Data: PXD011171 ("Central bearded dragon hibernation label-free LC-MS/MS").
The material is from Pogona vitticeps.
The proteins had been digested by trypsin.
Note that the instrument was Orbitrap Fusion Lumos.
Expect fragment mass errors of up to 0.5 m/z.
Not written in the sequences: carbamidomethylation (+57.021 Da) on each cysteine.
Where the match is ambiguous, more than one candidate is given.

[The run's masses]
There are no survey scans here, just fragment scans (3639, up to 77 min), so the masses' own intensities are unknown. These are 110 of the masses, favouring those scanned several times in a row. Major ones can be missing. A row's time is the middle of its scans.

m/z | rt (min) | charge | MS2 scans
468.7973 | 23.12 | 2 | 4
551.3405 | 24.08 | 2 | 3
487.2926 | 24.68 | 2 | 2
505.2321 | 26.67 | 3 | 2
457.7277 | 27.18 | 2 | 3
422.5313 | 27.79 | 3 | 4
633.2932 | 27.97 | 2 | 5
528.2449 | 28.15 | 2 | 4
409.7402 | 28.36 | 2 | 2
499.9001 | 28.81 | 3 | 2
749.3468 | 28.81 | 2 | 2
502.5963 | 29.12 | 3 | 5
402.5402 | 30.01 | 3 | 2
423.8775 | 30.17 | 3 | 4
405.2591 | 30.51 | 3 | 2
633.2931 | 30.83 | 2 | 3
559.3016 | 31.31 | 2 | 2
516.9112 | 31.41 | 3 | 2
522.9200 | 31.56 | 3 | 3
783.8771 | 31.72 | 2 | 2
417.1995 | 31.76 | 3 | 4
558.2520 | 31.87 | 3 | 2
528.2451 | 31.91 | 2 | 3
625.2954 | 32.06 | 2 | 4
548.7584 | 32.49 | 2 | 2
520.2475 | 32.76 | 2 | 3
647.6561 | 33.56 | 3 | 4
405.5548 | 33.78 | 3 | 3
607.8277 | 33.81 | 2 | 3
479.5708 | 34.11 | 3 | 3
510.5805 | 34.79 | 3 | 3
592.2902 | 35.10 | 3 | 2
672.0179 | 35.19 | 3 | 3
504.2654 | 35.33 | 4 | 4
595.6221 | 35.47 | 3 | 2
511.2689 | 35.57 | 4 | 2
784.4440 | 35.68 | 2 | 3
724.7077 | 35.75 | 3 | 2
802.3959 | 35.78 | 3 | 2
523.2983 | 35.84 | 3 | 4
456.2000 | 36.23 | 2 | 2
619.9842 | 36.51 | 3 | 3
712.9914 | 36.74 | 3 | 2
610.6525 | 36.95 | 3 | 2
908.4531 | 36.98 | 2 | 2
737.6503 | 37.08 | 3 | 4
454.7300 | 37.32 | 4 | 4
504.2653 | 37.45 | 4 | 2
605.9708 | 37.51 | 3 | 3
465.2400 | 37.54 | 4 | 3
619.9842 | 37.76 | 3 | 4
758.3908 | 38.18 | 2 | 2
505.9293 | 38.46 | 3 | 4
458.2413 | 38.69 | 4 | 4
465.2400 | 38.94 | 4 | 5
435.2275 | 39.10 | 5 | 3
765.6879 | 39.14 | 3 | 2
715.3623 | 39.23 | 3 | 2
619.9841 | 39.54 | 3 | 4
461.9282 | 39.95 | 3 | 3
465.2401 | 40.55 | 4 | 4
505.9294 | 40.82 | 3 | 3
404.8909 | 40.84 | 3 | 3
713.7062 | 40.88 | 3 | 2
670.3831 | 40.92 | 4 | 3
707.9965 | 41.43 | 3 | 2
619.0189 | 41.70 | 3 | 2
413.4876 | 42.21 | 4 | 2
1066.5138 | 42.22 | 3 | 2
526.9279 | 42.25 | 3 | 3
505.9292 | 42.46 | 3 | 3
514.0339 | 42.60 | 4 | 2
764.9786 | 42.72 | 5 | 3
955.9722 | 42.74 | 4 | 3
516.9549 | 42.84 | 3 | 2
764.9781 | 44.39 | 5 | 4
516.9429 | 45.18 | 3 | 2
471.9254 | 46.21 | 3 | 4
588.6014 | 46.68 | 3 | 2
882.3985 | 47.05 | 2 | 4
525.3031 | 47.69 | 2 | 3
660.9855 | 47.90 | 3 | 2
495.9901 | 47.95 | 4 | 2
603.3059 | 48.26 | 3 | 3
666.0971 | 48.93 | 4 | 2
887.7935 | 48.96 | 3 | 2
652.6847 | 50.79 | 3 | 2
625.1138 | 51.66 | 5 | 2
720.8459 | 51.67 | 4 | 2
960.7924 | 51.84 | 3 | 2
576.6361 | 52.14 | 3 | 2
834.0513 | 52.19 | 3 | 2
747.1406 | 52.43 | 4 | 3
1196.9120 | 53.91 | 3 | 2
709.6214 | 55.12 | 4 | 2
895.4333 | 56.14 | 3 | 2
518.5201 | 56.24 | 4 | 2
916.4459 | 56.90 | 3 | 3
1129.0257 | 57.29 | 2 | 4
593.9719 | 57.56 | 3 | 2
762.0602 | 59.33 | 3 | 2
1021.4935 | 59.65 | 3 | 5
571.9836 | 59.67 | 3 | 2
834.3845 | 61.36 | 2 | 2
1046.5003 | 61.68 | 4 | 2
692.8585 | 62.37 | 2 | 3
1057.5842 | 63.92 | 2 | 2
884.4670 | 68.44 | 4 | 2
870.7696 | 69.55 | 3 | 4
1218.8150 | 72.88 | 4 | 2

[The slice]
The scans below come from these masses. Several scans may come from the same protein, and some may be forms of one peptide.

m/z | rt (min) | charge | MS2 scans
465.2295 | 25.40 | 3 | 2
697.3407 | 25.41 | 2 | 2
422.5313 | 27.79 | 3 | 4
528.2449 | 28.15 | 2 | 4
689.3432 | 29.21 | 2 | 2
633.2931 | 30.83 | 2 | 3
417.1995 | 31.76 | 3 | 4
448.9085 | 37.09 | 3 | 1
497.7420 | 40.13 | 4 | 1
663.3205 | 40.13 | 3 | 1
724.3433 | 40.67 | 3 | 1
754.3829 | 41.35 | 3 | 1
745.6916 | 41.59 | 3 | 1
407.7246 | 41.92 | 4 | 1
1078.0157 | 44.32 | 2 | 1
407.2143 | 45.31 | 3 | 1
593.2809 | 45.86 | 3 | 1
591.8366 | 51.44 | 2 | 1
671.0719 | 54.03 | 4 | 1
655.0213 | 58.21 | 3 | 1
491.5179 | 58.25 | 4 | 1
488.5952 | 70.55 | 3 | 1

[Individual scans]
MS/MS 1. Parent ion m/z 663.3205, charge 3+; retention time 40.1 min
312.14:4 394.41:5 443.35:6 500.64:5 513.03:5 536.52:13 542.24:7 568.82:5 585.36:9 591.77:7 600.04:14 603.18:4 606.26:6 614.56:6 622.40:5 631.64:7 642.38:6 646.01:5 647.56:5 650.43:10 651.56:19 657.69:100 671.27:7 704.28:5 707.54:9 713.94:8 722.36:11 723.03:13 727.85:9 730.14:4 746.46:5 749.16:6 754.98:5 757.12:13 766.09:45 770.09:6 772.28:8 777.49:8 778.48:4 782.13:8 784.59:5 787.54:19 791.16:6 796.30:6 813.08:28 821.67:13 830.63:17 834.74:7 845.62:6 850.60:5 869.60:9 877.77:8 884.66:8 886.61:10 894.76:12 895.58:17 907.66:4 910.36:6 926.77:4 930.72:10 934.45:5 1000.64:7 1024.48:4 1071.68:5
Best hit: QAEESDEQANVHLSKFR (0.99)
Source protein: Myosin-3 (LOC110075072, A0ABM5FM89)
Peaks accounted for: 650.43 [y5] | 787.54 [y6] | 886.61 [y7] | 1000.64 [y8] | 1071.68 [y9] | 536.52 [y9²⁺] | 722.36 [y12²⁺] | 766.09 [y13²⁺] | 830.63 [y14²⁺] | 930.72 [y16²⁺] | 770.09 [b14²⁺] | 907.66 [b16²⁺] | 869.60 [y7-NH3] | 757.12 [y13-H2O²⁺] | 821.67 [y14-H2O²⁺] | 312.14 [b3-NH3] | 642.38 [b6-H2O] | 772.28 [b7-NH3] | 657.69 [precursor-H2O³⁺]

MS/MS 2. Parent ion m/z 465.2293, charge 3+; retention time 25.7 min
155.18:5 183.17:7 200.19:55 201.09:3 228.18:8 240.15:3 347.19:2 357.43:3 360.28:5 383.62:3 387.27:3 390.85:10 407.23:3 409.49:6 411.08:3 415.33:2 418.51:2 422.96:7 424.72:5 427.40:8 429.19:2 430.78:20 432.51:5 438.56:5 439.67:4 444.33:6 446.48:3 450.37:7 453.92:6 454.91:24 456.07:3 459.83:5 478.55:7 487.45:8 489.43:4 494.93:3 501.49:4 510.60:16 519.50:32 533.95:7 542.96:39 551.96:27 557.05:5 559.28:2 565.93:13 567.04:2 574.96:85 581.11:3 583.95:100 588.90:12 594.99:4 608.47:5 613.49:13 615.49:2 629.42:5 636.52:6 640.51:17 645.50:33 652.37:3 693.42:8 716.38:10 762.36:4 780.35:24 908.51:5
Best hit: NIEEKSGM(+15.99)EGRK (0.99)
Source protein: Troponin I, fast skeletal muscle (TNNI2, A0ABM5F8N1)
Peaks accounted for: 360.28 [y3] | 489.43 [y4] | 693.42 [y6] | 780.35 [y7] | 390.85 [y7²⁺] | 908.51 [y8] | 454.91 [y8²⁺] | 519.50 [y9²⁺] | 583.95 [y10²⁺] | 640.51 [y11²⁺] | 228.18 [b2] | 574.96 [y10-H2O²⁺] | 200.19 [a2] | 510.60 [y9-H2O²⁺ or y9-NH3²⁺]

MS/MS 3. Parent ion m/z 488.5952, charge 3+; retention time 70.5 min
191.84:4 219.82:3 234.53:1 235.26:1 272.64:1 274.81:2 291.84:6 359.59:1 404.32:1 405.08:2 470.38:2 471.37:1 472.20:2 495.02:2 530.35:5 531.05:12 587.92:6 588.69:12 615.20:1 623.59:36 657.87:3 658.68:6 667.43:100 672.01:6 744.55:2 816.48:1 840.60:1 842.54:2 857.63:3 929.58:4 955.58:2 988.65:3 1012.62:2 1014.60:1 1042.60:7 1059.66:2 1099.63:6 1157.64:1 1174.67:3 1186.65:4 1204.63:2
Best hit: MSADAMLRALLGSK (0.99)
Source protein: Troponin I, fast skeletal muscle (TNNI2, A0ABM5F8N1)
Peaks accounted for: 404.32 [y4] | 744.55 [y7] | 857.63 [y8] | 988.65 [y9] | 1059.66 [y10] | 530.35 [y10²⁺] | 1174.67 [y11] | 623.59 [y12²⁺] | 405.08 [b4] | 531.05 [b10²⁺] | 657.87 [y13-H2O²⁺]

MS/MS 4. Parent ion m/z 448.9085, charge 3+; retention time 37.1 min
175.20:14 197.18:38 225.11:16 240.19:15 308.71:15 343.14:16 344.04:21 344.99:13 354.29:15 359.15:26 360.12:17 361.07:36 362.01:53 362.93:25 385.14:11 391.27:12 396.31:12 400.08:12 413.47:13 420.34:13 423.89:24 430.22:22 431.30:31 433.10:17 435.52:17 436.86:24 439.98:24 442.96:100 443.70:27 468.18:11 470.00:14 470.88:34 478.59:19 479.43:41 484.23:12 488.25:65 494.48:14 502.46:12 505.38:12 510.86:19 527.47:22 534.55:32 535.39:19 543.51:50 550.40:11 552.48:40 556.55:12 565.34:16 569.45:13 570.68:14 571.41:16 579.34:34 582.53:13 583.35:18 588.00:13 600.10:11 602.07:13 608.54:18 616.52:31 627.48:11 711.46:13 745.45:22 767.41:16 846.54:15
Best hit: QLEQTEKELAR (0.99)
Source protein: Oligomycin sensitivity conferral protein (ATP5PO, A0ABM5FXS5)
Peaks accounted for: 175.20 [y1] | 359.15 [y3] | 488.25 [y4] | 616.52 [y5] | 308.71 [y5²⁺] | 745.45 [y6] | 846.54 [y7] | 423.89 [y7²⁺] | 552.48 [y9²⁺] | 550.40 [b9²⁺] | 225.11 [b2-NH3] | 343.14 [a3] | 442.96 [precursor-H2O³⁺]

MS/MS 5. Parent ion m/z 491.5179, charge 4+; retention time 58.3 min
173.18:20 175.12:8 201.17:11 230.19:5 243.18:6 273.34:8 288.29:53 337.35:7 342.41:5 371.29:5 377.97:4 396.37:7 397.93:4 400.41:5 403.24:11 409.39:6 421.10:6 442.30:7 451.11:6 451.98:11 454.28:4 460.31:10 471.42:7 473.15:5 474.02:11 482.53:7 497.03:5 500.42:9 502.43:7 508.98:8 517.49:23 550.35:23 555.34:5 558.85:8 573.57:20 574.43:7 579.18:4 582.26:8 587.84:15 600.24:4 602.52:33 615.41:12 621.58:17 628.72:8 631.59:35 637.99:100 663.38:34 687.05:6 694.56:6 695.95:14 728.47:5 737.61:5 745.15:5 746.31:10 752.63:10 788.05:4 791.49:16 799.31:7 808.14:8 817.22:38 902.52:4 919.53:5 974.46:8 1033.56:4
Best hit: TTKELEDLNQKLFDLR (0.99)
Source protein: Troponin I, fast skeletal muscle (TNNI2, A0ABM5F8N1)
Peaks accounted for: 175.12 [y1] | 288.29 [y2] | 403.24 [y3] | 550.35 [y4] | 663.38 [y5] | 791.49 [y6] | 396.37 [y6²⁺] | 919.53 [y7] | 1033.56 [y8] | 517.49 [y8²⁺] | 631.59 [y10²⁺] | 695.95 [y11²⁺] | 752.63 [y12²⁺] | 817.22 [y13²⁺] | 587.84 [y14³⁺] | 621.58 [y15³⁺] | 460.31 [b4] | 442.30 [b4-H2O] | 555.34 [b5-H2O]

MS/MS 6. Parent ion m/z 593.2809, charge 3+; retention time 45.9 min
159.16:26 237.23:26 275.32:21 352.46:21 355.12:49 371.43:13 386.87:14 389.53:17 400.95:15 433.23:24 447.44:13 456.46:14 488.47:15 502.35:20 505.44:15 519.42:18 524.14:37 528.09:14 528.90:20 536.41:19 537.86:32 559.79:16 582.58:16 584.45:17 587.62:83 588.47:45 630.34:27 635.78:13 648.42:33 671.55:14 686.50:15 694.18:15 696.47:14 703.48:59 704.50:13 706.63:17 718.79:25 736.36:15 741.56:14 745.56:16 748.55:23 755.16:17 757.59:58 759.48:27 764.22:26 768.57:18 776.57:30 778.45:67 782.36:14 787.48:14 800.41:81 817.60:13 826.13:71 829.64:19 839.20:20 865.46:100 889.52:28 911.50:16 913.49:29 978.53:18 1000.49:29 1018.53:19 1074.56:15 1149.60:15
Best hit: TYKDYEISWSDDKK (0.99)
Source protein: 14 kDa phosphohistidine phosphatase-like (LOC110090928, A0A6J0VCB4)
Peaks accounted for: 275.32 [y2] | 778.45 [y6] | 865.46 [y7] | 433.23 [y7²⁺] | 978.53 [y8] | 635.78 [y10²⁺] | 757.59 [y12²⁺] | 839.20 [y13²⁺] | 800.41 [b6] | 400.95 [b6²⁺] | 913.49 [b7] | 1000.49 [b8] | 782.36 [b6-H2O] | 237.23 [a2] | 505.44 [y4 or y12³⁺] | 587.62 [precursor-H2O³⁺] | 159.16 [imm W]

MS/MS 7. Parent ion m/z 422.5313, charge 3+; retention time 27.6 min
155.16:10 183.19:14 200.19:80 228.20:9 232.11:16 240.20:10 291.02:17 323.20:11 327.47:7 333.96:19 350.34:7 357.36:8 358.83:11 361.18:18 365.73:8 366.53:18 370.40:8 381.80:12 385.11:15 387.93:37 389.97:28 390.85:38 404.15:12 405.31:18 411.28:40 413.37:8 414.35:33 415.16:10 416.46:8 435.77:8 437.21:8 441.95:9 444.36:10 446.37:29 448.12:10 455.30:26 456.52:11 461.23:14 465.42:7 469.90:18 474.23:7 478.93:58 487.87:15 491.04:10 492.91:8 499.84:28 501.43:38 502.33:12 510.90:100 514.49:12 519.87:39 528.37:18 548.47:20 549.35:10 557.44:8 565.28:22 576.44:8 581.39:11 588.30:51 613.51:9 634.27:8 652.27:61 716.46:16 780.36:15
Relative to scan 2, the neutral mass is about 128.09 Da lighter. Shared peaks include scan 2's b2. Moved by the same mass: that scan's y3 to 232.11 (y2 here), y4 to 361.18 (y3 here), y6 to 565.28 (y5 here), y7 to 652.27 (y6 here), y8 to 780.36 (y7 here).
Best hit: NIEEKSGM(+15.99)EGR (0.99)
Source protein: Troponin I, fast skeletal muscle (TNNI2, A0ABM5F8N1)
Peaks accounted for: 232.11 [y2] | 361.18 [y3] | 565.28 [y5] | 652.27 [y6] | 780.36 [y7] | 390.85 [y7²⁺] | 455.30 [y8²⁺] | 519.87 [y9²⁺] | 576.44 [y10²⁺] | 228.20 [b2] | 357.36 [b3] | 200.19 [a2]

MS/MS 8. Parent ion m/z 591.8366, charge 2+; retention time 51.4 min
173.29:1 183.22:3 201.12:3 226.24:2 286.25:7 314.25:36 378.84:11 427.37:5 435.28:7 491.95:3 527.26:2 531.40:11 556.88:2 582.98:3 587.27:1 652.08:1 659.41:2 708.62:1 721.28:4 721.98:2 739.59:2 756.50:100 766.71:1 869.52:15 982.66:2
Best hit: (+42.01)-SALLPKPQMR (0.99)
Source protein: Cytochrome c oxidase subunit 6C (COX6C, A0ABM5GCA5)
Peaks accounted for: 531.40 [y4] | 659.41 [y5] | 756.50 [y6] | 378.84 [y6²⁺] | 869.52 [y7] | 435.28 [y7²⁺] | 982.66 [y8] | 491.95 [y8²⁺] | 527.26 [y9²⁺] | 201.12 [b2] | 314.25 [b3] | 427.37 [b4] | 739.59 [y6-NH3] | 183.22 [b2-H2O] | 286.25 [a3] | 582.98 [precursor-H2O²⁺]

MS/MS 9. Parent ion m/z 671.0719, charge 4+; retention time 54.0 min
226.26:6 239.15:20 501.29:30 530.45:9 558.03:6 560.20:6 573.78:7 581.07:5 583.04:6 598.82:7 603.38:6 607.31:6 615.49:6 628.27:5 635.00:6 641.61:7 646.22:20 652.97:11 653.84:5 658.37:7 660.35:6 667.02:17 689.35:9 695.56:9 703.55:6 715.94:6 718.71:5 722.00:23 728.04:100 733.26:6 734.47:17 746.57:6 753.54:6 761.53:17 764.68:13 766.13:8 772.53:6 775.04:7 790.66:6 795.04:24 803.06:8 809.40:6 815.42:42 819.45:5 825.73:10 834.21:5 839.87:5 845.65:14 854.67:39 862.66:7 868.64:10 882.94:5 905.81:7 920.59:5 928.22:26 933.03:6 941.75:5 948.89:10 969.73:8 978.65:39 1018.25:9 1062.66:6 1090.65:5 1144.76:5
Best hit: THFDPKTFGEGESECGIRPLFEK (0.99)
Source protein: Prothrombin (F2, A0A6J0U649)
Peaks accounted for: 761.53 [y13²⁺] | 825.73 [y14²⁺] | 854.67 [y15²⁺] | 928.22 [y16²⁺] | 978.65 [y17²⁺] | 652.97 [y17³⁺] | 695.56 [y18³⁺] | 728.04 [y19³⁺] | 766.13 [y20³⁺] | 815.42 [y21³⁺] | 239.15 [b2] | 501.29 [b4] | 803.06 [b21³⁺] | 969.73 [y17-H2O²⁺]

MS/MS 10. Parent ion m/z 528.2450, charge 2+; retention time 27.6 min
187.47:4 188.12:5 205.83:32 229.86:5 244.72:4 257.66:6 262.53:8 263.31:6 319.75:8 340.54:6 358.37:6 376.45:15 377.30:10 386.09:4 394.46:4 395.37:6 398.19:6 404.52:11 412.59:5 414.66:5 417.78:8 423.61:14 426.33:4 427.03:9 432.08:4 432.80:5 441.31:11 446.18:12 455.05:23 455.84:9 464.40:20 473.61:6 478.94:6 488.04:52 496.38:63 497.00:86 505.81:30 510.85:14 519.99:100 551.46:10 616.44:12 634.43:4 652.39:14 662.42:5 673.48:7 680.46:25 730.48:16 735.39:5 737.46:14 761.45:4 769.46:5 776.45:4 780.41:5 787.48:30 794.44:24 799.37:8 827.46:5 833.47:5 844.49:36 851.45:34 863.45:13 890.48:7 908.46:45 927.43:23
Best hit: KKM(+15.99)FEGGGGE (0.99)
Source protein: Troponin I, fast skeletal muscle (TNNI2, A0ABM5F8N1)
Peaks accounted for: 652.39 [y7] | 799.37 [y8] | 927.43 [y9] | 464.40 [y9²⁺] | 551.46 [b4] | 680.46 [b5] | 737.46 [b6] | 794.44 [b7] | 851.45 [b8] | 908.46 [b9] | 188.12 [y2-NH3] | 662.42 [b5-H2O] | 776.45 [b7-H2O] | 833.47 [b8-H2O] | 890.48 [b9-H2O]

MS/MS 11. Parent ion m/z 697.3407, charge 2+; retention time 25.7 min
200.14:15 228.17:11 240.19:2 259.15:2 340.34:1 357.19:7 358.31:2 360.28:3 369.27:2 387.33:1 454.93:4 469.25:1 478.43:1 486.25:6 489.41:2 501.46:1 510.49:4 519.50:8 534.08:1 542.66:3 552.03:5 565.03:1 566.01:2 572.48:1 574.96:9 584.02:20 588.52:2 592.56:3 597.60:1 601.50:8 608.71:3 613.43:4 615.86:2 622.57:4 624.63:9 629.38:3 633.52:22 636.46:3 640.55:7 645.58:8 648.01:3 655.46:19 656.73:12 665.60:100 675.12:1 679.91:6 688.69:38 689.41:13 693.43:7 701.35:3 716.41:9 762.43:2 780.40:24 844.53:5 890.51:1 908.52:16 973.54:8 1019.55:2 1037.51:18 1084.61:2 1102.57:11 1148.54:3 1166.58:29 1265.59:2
Same neutral mass as scan 2, at another charge and at about the same time. The peaks in common include that scan's y3, y6, y7, y8, y8²⁺, y9²⁺, y10²⁺ and y11²⁺.
Best hit: NIEEKSGM(+15.99)EGRK (0.99)
Source protein: Troponin I, fast skeletal muscle (TNNI2, A0ABM5F8N1)
Peaks accounted for: 360.28 [y3] | 636.46 [y5] | 693.43 [y6] | 780.40 [y7] | 908.52 [y8] | 454.93 [y8²⁺] | 1037.51 [y9] | 519.50 [y9²⁺] | 1166.58 [y10] | 584.02 [y10²⁺] | 640.55 [y11²⁺] | 228.17 [b2] | 357.19 [b3] | 486.25 [b4] | 701.35 [b6] | 624.63 [b11²⁺] | 762.43 [y7-H2O] | 890.51 [y8-H2O] | 1019.55 [y9-H2O] | 1148.54 [y10-H2O] | 574.96 [y10-H2O²⁺] | 469.25 [b4-NH3] | 200.14 [a2] | 688.69 [precursor-H2O²⁺] | 358.31 [b3 M+1]

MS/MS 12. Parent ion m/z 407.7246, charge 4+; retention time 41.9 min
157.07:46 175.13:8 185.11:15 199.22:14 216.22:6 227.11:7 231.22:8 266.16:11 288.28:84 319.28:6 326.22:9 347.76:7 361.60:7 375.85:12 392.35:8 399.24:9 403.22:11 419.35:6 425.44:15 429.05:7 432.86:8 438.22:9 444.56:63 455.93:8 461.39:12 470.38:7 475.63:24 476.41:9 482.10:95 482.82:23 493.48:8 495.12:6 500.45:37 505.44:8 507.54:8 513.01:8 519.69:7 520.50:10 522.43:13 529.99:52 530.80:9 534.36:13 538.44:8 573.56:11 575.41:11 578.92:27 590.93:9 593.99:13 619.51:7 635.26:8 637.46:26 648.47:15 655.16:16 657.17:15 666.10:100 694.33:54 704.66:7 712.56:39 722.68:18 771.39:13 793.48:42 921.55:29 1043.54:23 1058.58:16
Best hit: ALLGSKHKVCMDLR (0.99)
Source protein: Troponin I, fast skeletal muscle (TNNI2, A0ABM5F8N1)
Peaks accounted for: 175.13 [y1] | 288.28 [y2] | 403.22 [y3] | 534.36 [y4] | 694.33 [y5] | 793.48 [y6] | 921.55 [y7] | 461.39 [y7²⁺] | 1058.58 [y8] | 529.99 [y8²⁺] | 593.99 [y9²⁺] | 637.46 [y10²⁺] | 425.44 [y10³⁺] | 666.10 [y11²⁺] | 444.56 [y11³⁺] | 722.68 [y12²⁺] | 482.10 [y12³⁺] | 519.69 [y13³⁺] | 185.11 [b2] | 157.07 [y1-H2O or a2]

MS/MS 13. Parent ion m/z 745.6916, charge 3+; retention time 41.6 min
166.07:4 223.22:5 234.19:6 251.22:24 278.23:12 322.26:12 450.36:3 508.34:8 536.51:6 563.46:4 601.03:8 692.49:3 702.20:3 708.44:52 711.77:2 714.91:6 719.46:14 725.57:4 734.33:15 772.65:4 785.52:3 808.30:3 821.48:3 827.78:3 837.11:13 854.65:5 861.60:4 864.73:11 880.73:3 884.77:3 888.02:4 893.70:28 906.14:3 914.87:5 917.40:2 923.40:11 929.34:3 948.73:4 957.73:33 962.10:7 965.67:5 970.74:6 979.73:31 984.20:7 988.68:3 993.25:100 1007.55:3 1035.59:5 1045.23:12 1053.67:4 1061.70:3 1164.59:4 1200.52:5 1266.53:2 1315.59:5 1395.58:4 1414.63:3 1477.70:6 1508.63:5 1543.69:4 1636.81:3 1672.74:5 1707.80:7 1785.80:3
Best hit: LHAKIEEVDEERYDTEMK (0.99)
Source protein: Troponin I, fast skeletal muscle (TNNI2, A0ABM5F8N1)
Peaks accounted for: 278.23 [y2] | 508.34 [y4] | 536.51 [y8²⁺] | 1200.52 [y9] | 601.03 [y9²⁺] | 1315.59 [y10] | 1414.63 [y11] | 1543.69 [y12] | 772.65 [y12²⁺] | 1672.74 [y13] | 837.11 [y13²⁺] | 1785.80 [y14] | 893.70 [y14²⁺] | 957.73 [y15²⁺] | 993.25 [y16²⁺] | 1061.70 [y17²⁺] | 251.22 [b2] | 322.26 [b3] | 450.36 [b4] | 563.46 [b5] | 692.49 [b6] | 821.48 [b7] | 1035.59 [b9] | 1164.59 [b10] | 725.57 [b12²⁺] | 864.73 [b14²⁺] | 979.73 [b16²⁺] | 1045.23 [b17²⁺] | 984.20 [y16-H2O²⁺] | 906.14 [b15-H2O²⁺] | 223.22 [a2]

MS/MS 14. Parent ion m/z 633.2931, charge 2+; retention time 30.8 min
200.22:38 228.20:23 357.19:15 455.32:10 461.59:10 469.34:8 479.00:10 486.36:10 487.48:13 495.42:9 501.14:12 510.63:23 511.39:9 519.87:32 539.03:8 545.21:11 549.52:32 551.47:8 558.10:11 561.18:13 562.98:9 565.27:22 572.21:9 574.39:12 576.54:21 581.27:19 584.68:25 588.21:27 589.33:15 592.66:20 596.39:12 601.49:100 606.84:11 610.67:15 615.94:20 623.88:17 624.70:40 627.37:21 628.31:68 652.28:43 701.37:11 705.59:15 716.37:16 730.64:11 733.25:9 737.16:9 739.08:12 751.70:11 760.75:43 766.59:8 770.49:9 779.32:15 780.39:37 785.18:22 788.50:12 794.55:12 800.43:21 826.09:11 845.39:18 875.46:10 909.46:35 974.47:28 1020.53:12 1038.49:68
The same neutral mass as scan 7, in a different charge state, but 3 min later. Shared peaks include that scan's b2, b3, y5, y6, y7, y8²⁺, y9²⁺ and y10²⁺.
Best hit: NIEEKSGM(+15.99)EGR (0.99)
Source protein: Troponin I, fast skeletal muscle (TNNI2, A0ABM5F8N1)
Peaks accounted for: 565.27 [y5] | 652.28 [y6] | 780.39 [y7] | 909.46 [y8] | 455.32 [y8²⁺] | 1038.49 [y9] | 519.87 [y9²⁺] | 576.54 [y10²⁺] | 228.20 [b2] | 357.19 [b3] | 486.36 [b4] | 701.37 [b6] | 596.39 [b5-H2O] | 200.22 [a2] | 624.70 [precursor-H2O²⁺]

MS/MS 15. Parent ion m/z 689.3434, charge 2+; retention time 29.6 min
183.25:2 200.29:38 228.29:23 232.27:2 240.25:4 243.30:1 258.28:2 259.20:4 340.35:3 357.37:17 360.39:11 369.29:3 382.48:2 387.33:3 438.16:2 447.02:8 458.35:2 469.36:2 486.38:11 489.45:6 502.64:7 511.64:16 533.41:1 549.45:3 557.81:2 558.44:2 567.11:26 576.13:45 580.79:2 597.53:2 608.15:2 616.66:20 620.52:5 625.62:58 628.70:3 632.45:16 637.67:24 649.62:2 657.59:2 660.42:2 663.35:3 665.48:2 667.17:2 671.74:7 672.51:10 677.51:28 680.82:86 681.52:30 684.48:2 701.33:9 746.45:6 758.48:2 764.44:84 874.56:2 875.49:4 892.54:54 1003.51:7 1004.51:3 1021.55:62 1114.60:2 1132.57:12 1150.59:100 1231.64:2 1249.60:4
Compared with scan 2, the neutral mass is about 15.99 Da lighter. Recurring here: that scan's b2, y3 and y4. Shifted by that mass, divided by the ion's charge: scan 2's y6 to 677.51, y7 to 764.44, y8 to 892.54, y8²⁺ to 447.02, y9²⁺ to 511.64.
Best hit: NIEEKSGMEGRK (0.99)
Source protein: Troponin I, fast skeletal muscle (TNNI2, A0ABM5F8N1)
Peaks accounted for: 360.39 [y3] | 489.45 [y4] | 620.52 [y5] | 677.51 [y6] | 764.44 [y7] | 892.54 [y8] | 447.02 [y8²⁺] | 1021.55 [y9] | 511.64 [y9²⁺] | 1150.59 [y10] | 576.13 [y10²⁺] | 632.45 [y11²⁺] | 228.29 [b2] | 357.37 [b3] | 486.38 [b4] | 701.33 [b6] | 758.48 [b7] | 1231.64 [b11] | 616.66 [b11²⁺] | 746.45 [y7-H2O] | 875.49 [y8-NH3] | 1003.51 [y9-H2O] | 1132.57 [y10-H2O] | 567.11 [y10-H2O²⁺] | 340.35 [b3-NH3] | 469.36 [b4-NH3] | 200.29 [a2] | 680.82 [precursor-H2O²⁺]

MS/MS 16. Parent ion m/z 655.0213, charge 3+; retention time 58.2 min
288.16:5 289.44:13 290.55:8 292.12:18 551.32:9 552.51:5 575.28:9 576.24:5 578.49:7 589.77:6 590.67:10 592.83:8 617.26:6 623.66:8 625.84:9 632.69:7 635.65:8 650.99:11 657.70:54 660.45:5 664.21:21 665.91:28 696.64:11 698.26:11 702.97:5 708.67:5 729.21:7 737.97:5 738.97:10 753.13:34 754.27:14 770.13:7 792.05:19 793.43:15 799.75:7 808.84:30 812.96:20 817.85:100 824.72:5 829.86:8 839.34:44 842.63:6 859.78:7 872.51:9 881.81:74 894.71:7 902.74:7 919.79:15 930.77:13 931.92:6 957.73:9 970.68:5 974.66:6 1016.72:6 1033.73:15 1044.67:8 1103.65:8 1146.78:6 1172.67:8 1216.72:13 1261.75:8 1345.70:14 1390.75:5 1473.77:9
Best hit: TTKELEDLNQKLFDLR (0.99)
Source protein: Troponin I, fast skeletal muscle (TNNI2, A0ABM5F8N1)
Peaks accounted for: 919.79 [y7] | 1033.73 [y8] | 1146.78 [y9] | 1261.75 [y10] | 1390.75 [y11] | 930.77 [b8] | 1044.67 [b9] | 1172.67 [b10] | 650.99 [b11²⁺] | 799.75 [b7-H2O] | 829.86 [b14-H2O²⁺]

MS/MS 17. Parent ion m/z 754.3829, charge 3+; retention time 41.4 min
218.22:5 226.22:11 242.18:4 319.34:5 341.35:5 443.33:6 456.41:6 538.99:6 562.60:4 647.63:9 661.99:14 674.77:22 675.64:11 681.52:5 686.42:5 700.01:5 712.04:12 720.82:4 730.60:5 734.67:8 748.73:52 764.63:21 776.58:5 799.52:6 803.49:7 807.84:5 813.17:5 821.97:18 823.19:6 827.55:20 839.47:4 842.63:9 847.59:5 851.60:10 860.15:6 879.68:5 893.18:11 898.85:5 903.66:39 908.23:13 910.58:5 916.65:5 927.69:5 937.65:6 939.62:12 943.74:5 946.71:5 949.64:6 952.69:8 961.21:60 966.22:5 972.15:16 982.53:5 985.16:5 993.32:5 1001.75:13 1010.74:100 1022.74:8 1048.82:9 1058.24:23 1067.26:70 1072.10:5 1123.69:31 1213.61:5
Best hit: KLVDYDSARHHYESLQTAK (0.99)
Source protein: Myc box-dependent-interacting protein 1 isoform X1 (BIN1, A0ABM5F7G4)
Peaks accounted for: 218.22 [y2] | 319.34 [y3] | 647.63 [y6] | 776.58 [y7] | 939.62 [y8] | 538.99 [y9²⁺] | 764.63 [y13²⁺] | 821.97 [y14²⁺] | 903.66 [y15²⁺] | 961.21 [y16²⁺] | 1010.74 [y17²⁺] | 1067.26 [y18²⁺] | 341.35 [b3] | 456.41 [b4] | 1048.82 [b9] | 661.99 [b11²⁺] | 851.60 [b14²⁺] | 908.23 [b15²⁺] | 972.15 [b16²⁺] | 1022.74 [b17²⁺] | 1001.75 [y17-H2O²⁺] | 842.63 [b14-H2O²⁺] | 712.04 [y18³⁺ or y12-H2O²⁺] | 734.67 [b6 or b12-H2O²⁺] | 1058.24 [b18²⁺ or y18-H2O²⁺] | 748.73 [precursor-H2O³⁺]

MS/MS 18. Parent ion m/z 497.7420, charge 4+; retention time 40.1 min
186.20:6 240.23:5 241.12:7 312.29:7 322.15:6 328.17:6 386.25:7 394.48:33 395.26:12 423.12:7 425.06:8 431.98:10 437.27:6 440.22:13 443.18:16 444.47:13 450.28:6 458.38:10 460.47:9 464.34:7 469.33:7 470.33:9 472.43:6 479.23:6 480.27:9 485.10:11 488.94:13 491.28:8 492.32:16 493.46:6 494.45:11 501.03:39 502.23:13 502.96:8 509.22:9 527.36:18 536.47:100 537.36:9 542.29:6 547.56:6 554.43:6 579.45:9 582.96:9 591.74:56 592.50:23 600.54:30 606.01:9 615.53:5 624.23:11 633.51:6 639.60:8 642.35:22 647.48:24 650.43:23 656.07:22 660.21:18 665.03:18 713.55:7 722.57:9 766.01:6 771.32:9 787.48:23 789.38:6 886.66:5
Same neutral mass as scan 1, in a different charge state and at about the same time. Recurring here: scan 1's y5, y6, y9²⁺, y12²⁺ and y13²⁺.
Best hit: QAEESDEQANVHLSKFR (0.99)
Source protein: Myosin-3 (LOC110075072, A0ABM5FM89)
Peaks accounted for: 322.15 [y2] | 650.43 [y5] | 787.48 [y6] | 394.48 [y6²⁺] | 501.03 [y8²⁺] | 536.47 [y9²⁺] | 600.54 [y10²⁺] | 665.03 [y11²⁺] | 722.57 [y12²⁺] | 766.01 [y13²⁺] | 458.38 [b4] | 660.21 [b6] | 789.38 [b7] | 440.22 [b4-H2O] | 642.35 [b6-H2O] | 771.32 [b7-H2O] | 527.36 [y9-H2O²⁺ or b5-H2O]

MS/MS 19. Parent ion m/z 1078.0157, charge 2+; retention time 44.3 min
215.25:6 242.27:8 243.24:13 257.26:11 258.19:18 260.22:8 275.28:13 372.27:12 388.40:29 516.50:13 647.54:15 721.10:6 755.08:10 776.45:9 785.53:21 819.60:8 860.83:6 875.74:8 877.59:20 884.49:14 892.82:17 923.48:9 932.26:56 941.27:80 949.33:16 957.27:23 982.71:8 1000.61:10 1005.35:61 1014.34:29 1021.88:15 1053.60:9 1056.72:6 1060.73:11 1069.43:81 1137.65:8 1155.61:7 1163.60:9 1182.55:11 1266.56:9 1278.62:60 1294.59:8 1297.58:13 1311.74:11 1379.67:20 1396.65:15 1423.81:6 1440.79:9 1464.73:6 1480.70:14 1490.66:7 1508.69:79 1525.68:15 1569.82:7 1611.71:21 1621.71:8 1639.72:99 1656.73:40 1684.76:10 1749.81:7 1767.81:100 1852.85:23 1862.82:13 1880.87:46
Best hit: IEEVDEERYDTEMKLQK (0.99)
Source protein: Troponin I, fast skeletal muscle (TNNI2, A0ABM5F8N1)
Peaks accounted for: 275.28 [y2] | 388.40 [y3] | 516.50 [y4] | 647.54 [y5] | 776.45 [y6] | 877.59 [y7] | 1155.61 [y9] | 1311.74 [y10] | 1440.79 [y11] | 721.10 [y11²⁺] | 1569.82 [y12] | 785.53 [y12²⁺] | 1684.76 [y13] | 892.82 [y14²⁺] | 957.27 [y15²⁺] | 1021.88 [y16²⁺] | 243.24 [b2] | 372.27 [b3] | 1000.61 [b8] | 1163.60 [b9] | 1278.62 [b10] | 1379.67 [b11] | 1508.69 [b12] | 755.08 [b12²⁺] | 1639.72 [b13] | 1767.81 [b14] | 884.49 [b14²⁺] | 1880.87 [b15] | 941.27 [b15²⁺] | 1005.35 [b16²⁺] | 257.26 [y2-H2O] | 258.19 [y2-NH3] | 1137.65 [y9-H2O] | 1294.59 [y10-NH3] | 1423.81 [y11-NH3] | 982.71 [b8-H2O] | 1490.66 [b12-H2O] | 1621.71 [b13-H2O] | 1749.81 [b14-H2O] | 1862.82 [b15-H2O] | 215.25 [a2] | 1480.70 [a12] | 1611.71 [a13] | 1069.43 [precursor-H2O²⁺]

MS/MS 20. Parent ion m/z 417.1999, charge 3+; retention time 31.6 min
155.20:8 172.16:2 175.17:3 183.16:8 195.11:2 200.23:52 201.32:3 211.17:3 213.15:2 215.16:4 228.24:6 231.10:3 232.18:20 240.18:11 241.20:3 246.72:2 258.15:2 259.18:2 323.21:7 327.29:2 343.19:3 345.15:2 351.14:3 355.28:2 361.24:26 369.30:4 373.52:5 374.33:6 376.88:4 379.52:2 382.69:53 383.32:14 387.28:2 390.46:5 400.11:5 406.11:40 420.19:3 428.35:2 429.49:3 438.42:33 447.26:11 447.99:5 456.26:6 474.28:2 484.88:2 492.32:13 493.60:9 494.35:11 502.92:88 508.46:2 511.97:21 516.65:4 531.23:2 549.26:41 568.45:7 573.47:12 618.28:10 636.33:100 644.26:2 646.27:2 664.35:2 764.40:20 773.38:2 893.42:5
Against scan 14, this peptide measures about 15.99 Da lighter. Recurring here: scan 14's b2. Shifted by that mass, divided by the ion's charge: that scan's y5 to 549.26, y6 to 636.33, y7 to 764.40, y8 to 893.42, y8²⁺ to 447.26.
Best hit: NIEEKSGMEGR (0.99)
Source protein: Troponin I, fast skeletal muscle (TNNI2, A0ABM5F8N1)
Peaks accounted for: 175.17 [y1] | 232.18 [y2] | 361.24 [y3] | 492.32 [y4] | 549.26 [y5] | 636.33 [y6] | 764.40 [y7] | 382.69 [y7²⁺] | 893.42 [y8] | 447.26 [y8²⁺] | 511.97 [y9²⁺] | 568.45 [y10²⁺] | 228.24 [b2] | 351.14 [b6²⁺] | 215.16 [y2-NH3] | 343.19 [y3-H2O] | 474.28 [y4-H2O] | 618.28 [y6-H2O] | 438.42 [y8-H2O²⁺] | 502.92 [y9-H2O²⁺] | 211.17 [b2-NH3] | 200.23 [a2]

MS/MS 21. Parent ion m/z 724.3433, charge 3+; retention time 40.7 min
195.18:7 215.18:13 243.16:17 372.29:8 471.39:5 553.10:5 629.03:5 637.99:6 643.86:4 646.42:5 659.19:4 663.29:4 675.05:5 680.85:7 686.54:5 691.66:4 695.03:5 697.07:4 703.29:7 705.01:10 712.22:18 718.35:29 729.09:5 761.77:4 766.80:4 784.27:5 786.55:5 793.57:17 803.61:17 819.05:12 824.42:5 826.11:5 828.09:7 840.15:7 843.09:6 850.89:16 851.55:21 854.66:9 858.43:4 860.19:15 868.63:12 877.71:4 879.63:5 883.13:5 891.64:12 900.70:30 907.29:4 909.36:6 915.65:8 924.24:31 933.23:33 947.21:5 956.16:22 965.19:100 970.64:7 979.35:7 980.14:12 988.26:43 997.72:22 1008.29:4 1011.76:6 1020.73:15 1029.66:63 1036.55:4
Against scan 19, the neutral mass is about 15.99 Da heavier. The peaks in common include scan 19's b2 and b3. Moved by the same mass, divided by the ion's charge: scan 19's y5 to 663.29, y11²⁺ to 729.09, y12²⁺ to 793.57, y14²⁺ to 900.70, y15²⁺ to 965.19.
Best hit: IEEVDEERYDTEM(+15.99)KLQK (0.99)
Source protein: Troponin I, fast skeletal muscle (TNNI2, A0ABM5F8N1)
Peaks accounted for: 663.29 [y5] | 729.09 [y11²⁺] | 793.57 [y12²⁺] | 850.89 [y13²⁺] | 900.70 [y14²⁺] | 965.19 [y15²⁺] | 1029.66 [y16²⁺] | 243.16 [b2] | 372.29 [b3] | 471.39 [b4] | 646.42 [y5-NH3] | 891.64 [y14-H2O²⁺] | 956.16 [y15-H2O²⁺] | 1020.73 [y16-H2O²⁺] | 215.18 [a2] | 718.35 [precursor-H2O³⁺]

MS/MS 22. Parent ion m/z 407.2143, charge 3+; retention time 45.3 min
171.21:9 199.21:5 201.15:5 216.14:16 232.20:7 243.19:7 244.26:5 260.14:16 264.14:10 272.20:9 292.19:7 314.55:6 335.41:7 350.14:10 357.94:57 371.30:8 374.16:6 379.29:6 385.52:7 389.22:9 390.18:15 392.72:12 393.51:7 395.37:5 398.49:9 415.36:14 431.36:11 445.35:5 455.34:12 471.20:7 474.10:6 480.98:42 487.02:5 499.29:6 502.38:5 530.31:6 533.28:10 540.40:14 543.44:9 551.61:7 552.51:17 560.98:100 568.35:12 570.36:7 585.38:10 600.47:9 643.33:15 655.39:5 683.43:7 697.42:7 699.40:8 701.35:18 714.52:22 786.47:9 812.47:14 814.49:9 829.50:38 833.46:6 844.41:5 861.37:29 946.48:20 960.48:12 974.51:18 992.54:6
Best hit: VCMDLRANLK (0.99)
Source protein: Troponin I, fast skeletal muscle (TNNI2, A0ABM5F8N1)
Peaks accounted for: 445.35 [y4] | 714.52 [y6] | 357.94 [y6²⁺] | 829.50 [y7] | 560.98 [y9²⁺] | 243.19 [y2-NH3] | 697.42 [y6-NH3] | 812.47 [y7-NH3] | 379.29 [b6-H2O²⁺] | 232.20 [a2] | 260.14 [b2 or y2] | 480.98 [y8²⁺ or b8²⁺] | 960.48 [b8 or y8]

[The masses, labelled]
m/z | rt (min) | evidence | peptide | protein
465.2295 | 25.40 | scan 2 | NIEEKSGM(+15.99)EGRK | TNNI2
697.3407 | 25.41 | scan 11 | NIEEKSGM(+15.99)EGRK | TNNI2
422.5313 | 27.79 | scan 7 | NIEEKSGM(+15.99)EGR | TNNI2
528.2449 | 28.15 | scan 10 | KKM(+15.99)FEGGGGE | TNNI2
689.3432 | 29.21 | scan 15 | NIEEKSGMEGRK | TNNI2
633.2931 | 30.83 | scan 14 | NIEEKSGM(+15.99)EGR | TNNI2
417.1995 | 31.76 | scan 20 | NIEEKSGMEGR | TNNI2
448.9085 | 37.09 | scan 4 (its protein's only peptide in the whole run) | QLEQTEKELAR | ATP5PO (rests on one peptide)
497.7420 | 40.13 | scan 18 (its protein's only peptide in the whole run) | QAEESDEQANVHLSKFR | Myosin-3 (A0ABM5FM89) (rests on one peptide)
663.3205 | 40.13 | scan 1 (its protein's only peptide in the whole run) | QAEESDEQANVHLSKFR | Myosin-3 (A0ABM5FM89) (rests on one peptide)
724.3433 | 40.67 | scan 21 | IEEVDEERYDTEM(+15.99)KLQK | TNNI2
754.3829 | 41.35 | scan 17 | KLVDYDSARHHYESLQTAK | BIN1
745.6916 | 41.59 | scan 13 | LHAKIEEVDEERYDTEMK | TNNI2
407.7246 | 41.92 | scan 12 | ALLGSKHKVCMDLR | TNNI2
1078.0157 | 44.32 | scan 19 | IEEVDEERYDTEMKLQK | TNNI2
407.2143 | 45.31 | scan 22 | VCMDLRANLK | TNNI2
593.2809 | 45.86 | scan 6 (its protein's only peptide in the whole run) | TYKDYEISWSDDKK | 14 kDa phosphohistidine phosphatase-like (A0A6J0VCB4) (rests on one peptide)
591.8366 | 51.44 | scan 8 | (+42.01)-SALLPKPQMR | COX6C
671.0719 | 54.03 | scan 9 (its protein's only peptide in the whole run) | THFDPKTFGEGESECGIRPLFEK | Prothrombin (A0A6J0U649) (rests on one peptide)
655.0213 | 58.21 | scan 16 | TTKELEDLNQKLFDLR | TNNI2
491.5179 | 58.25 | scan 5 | TTKELEDLNQKLFDLR | TNNI2
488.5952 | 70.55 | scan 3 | MSADAMLRALLGSK | TNNI2

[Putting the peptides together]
- Scans 2, 3, 5, 7, 10, 11, 12, 13, 14, 15, 16, 19, 20, 21 and 22: 9 peptides of Troponin I, fast skeletal muscle (TNNI2, A0ABM5F8N1). These scans cover residues 90-126, 139-164 and 186-206 of its 206 residues.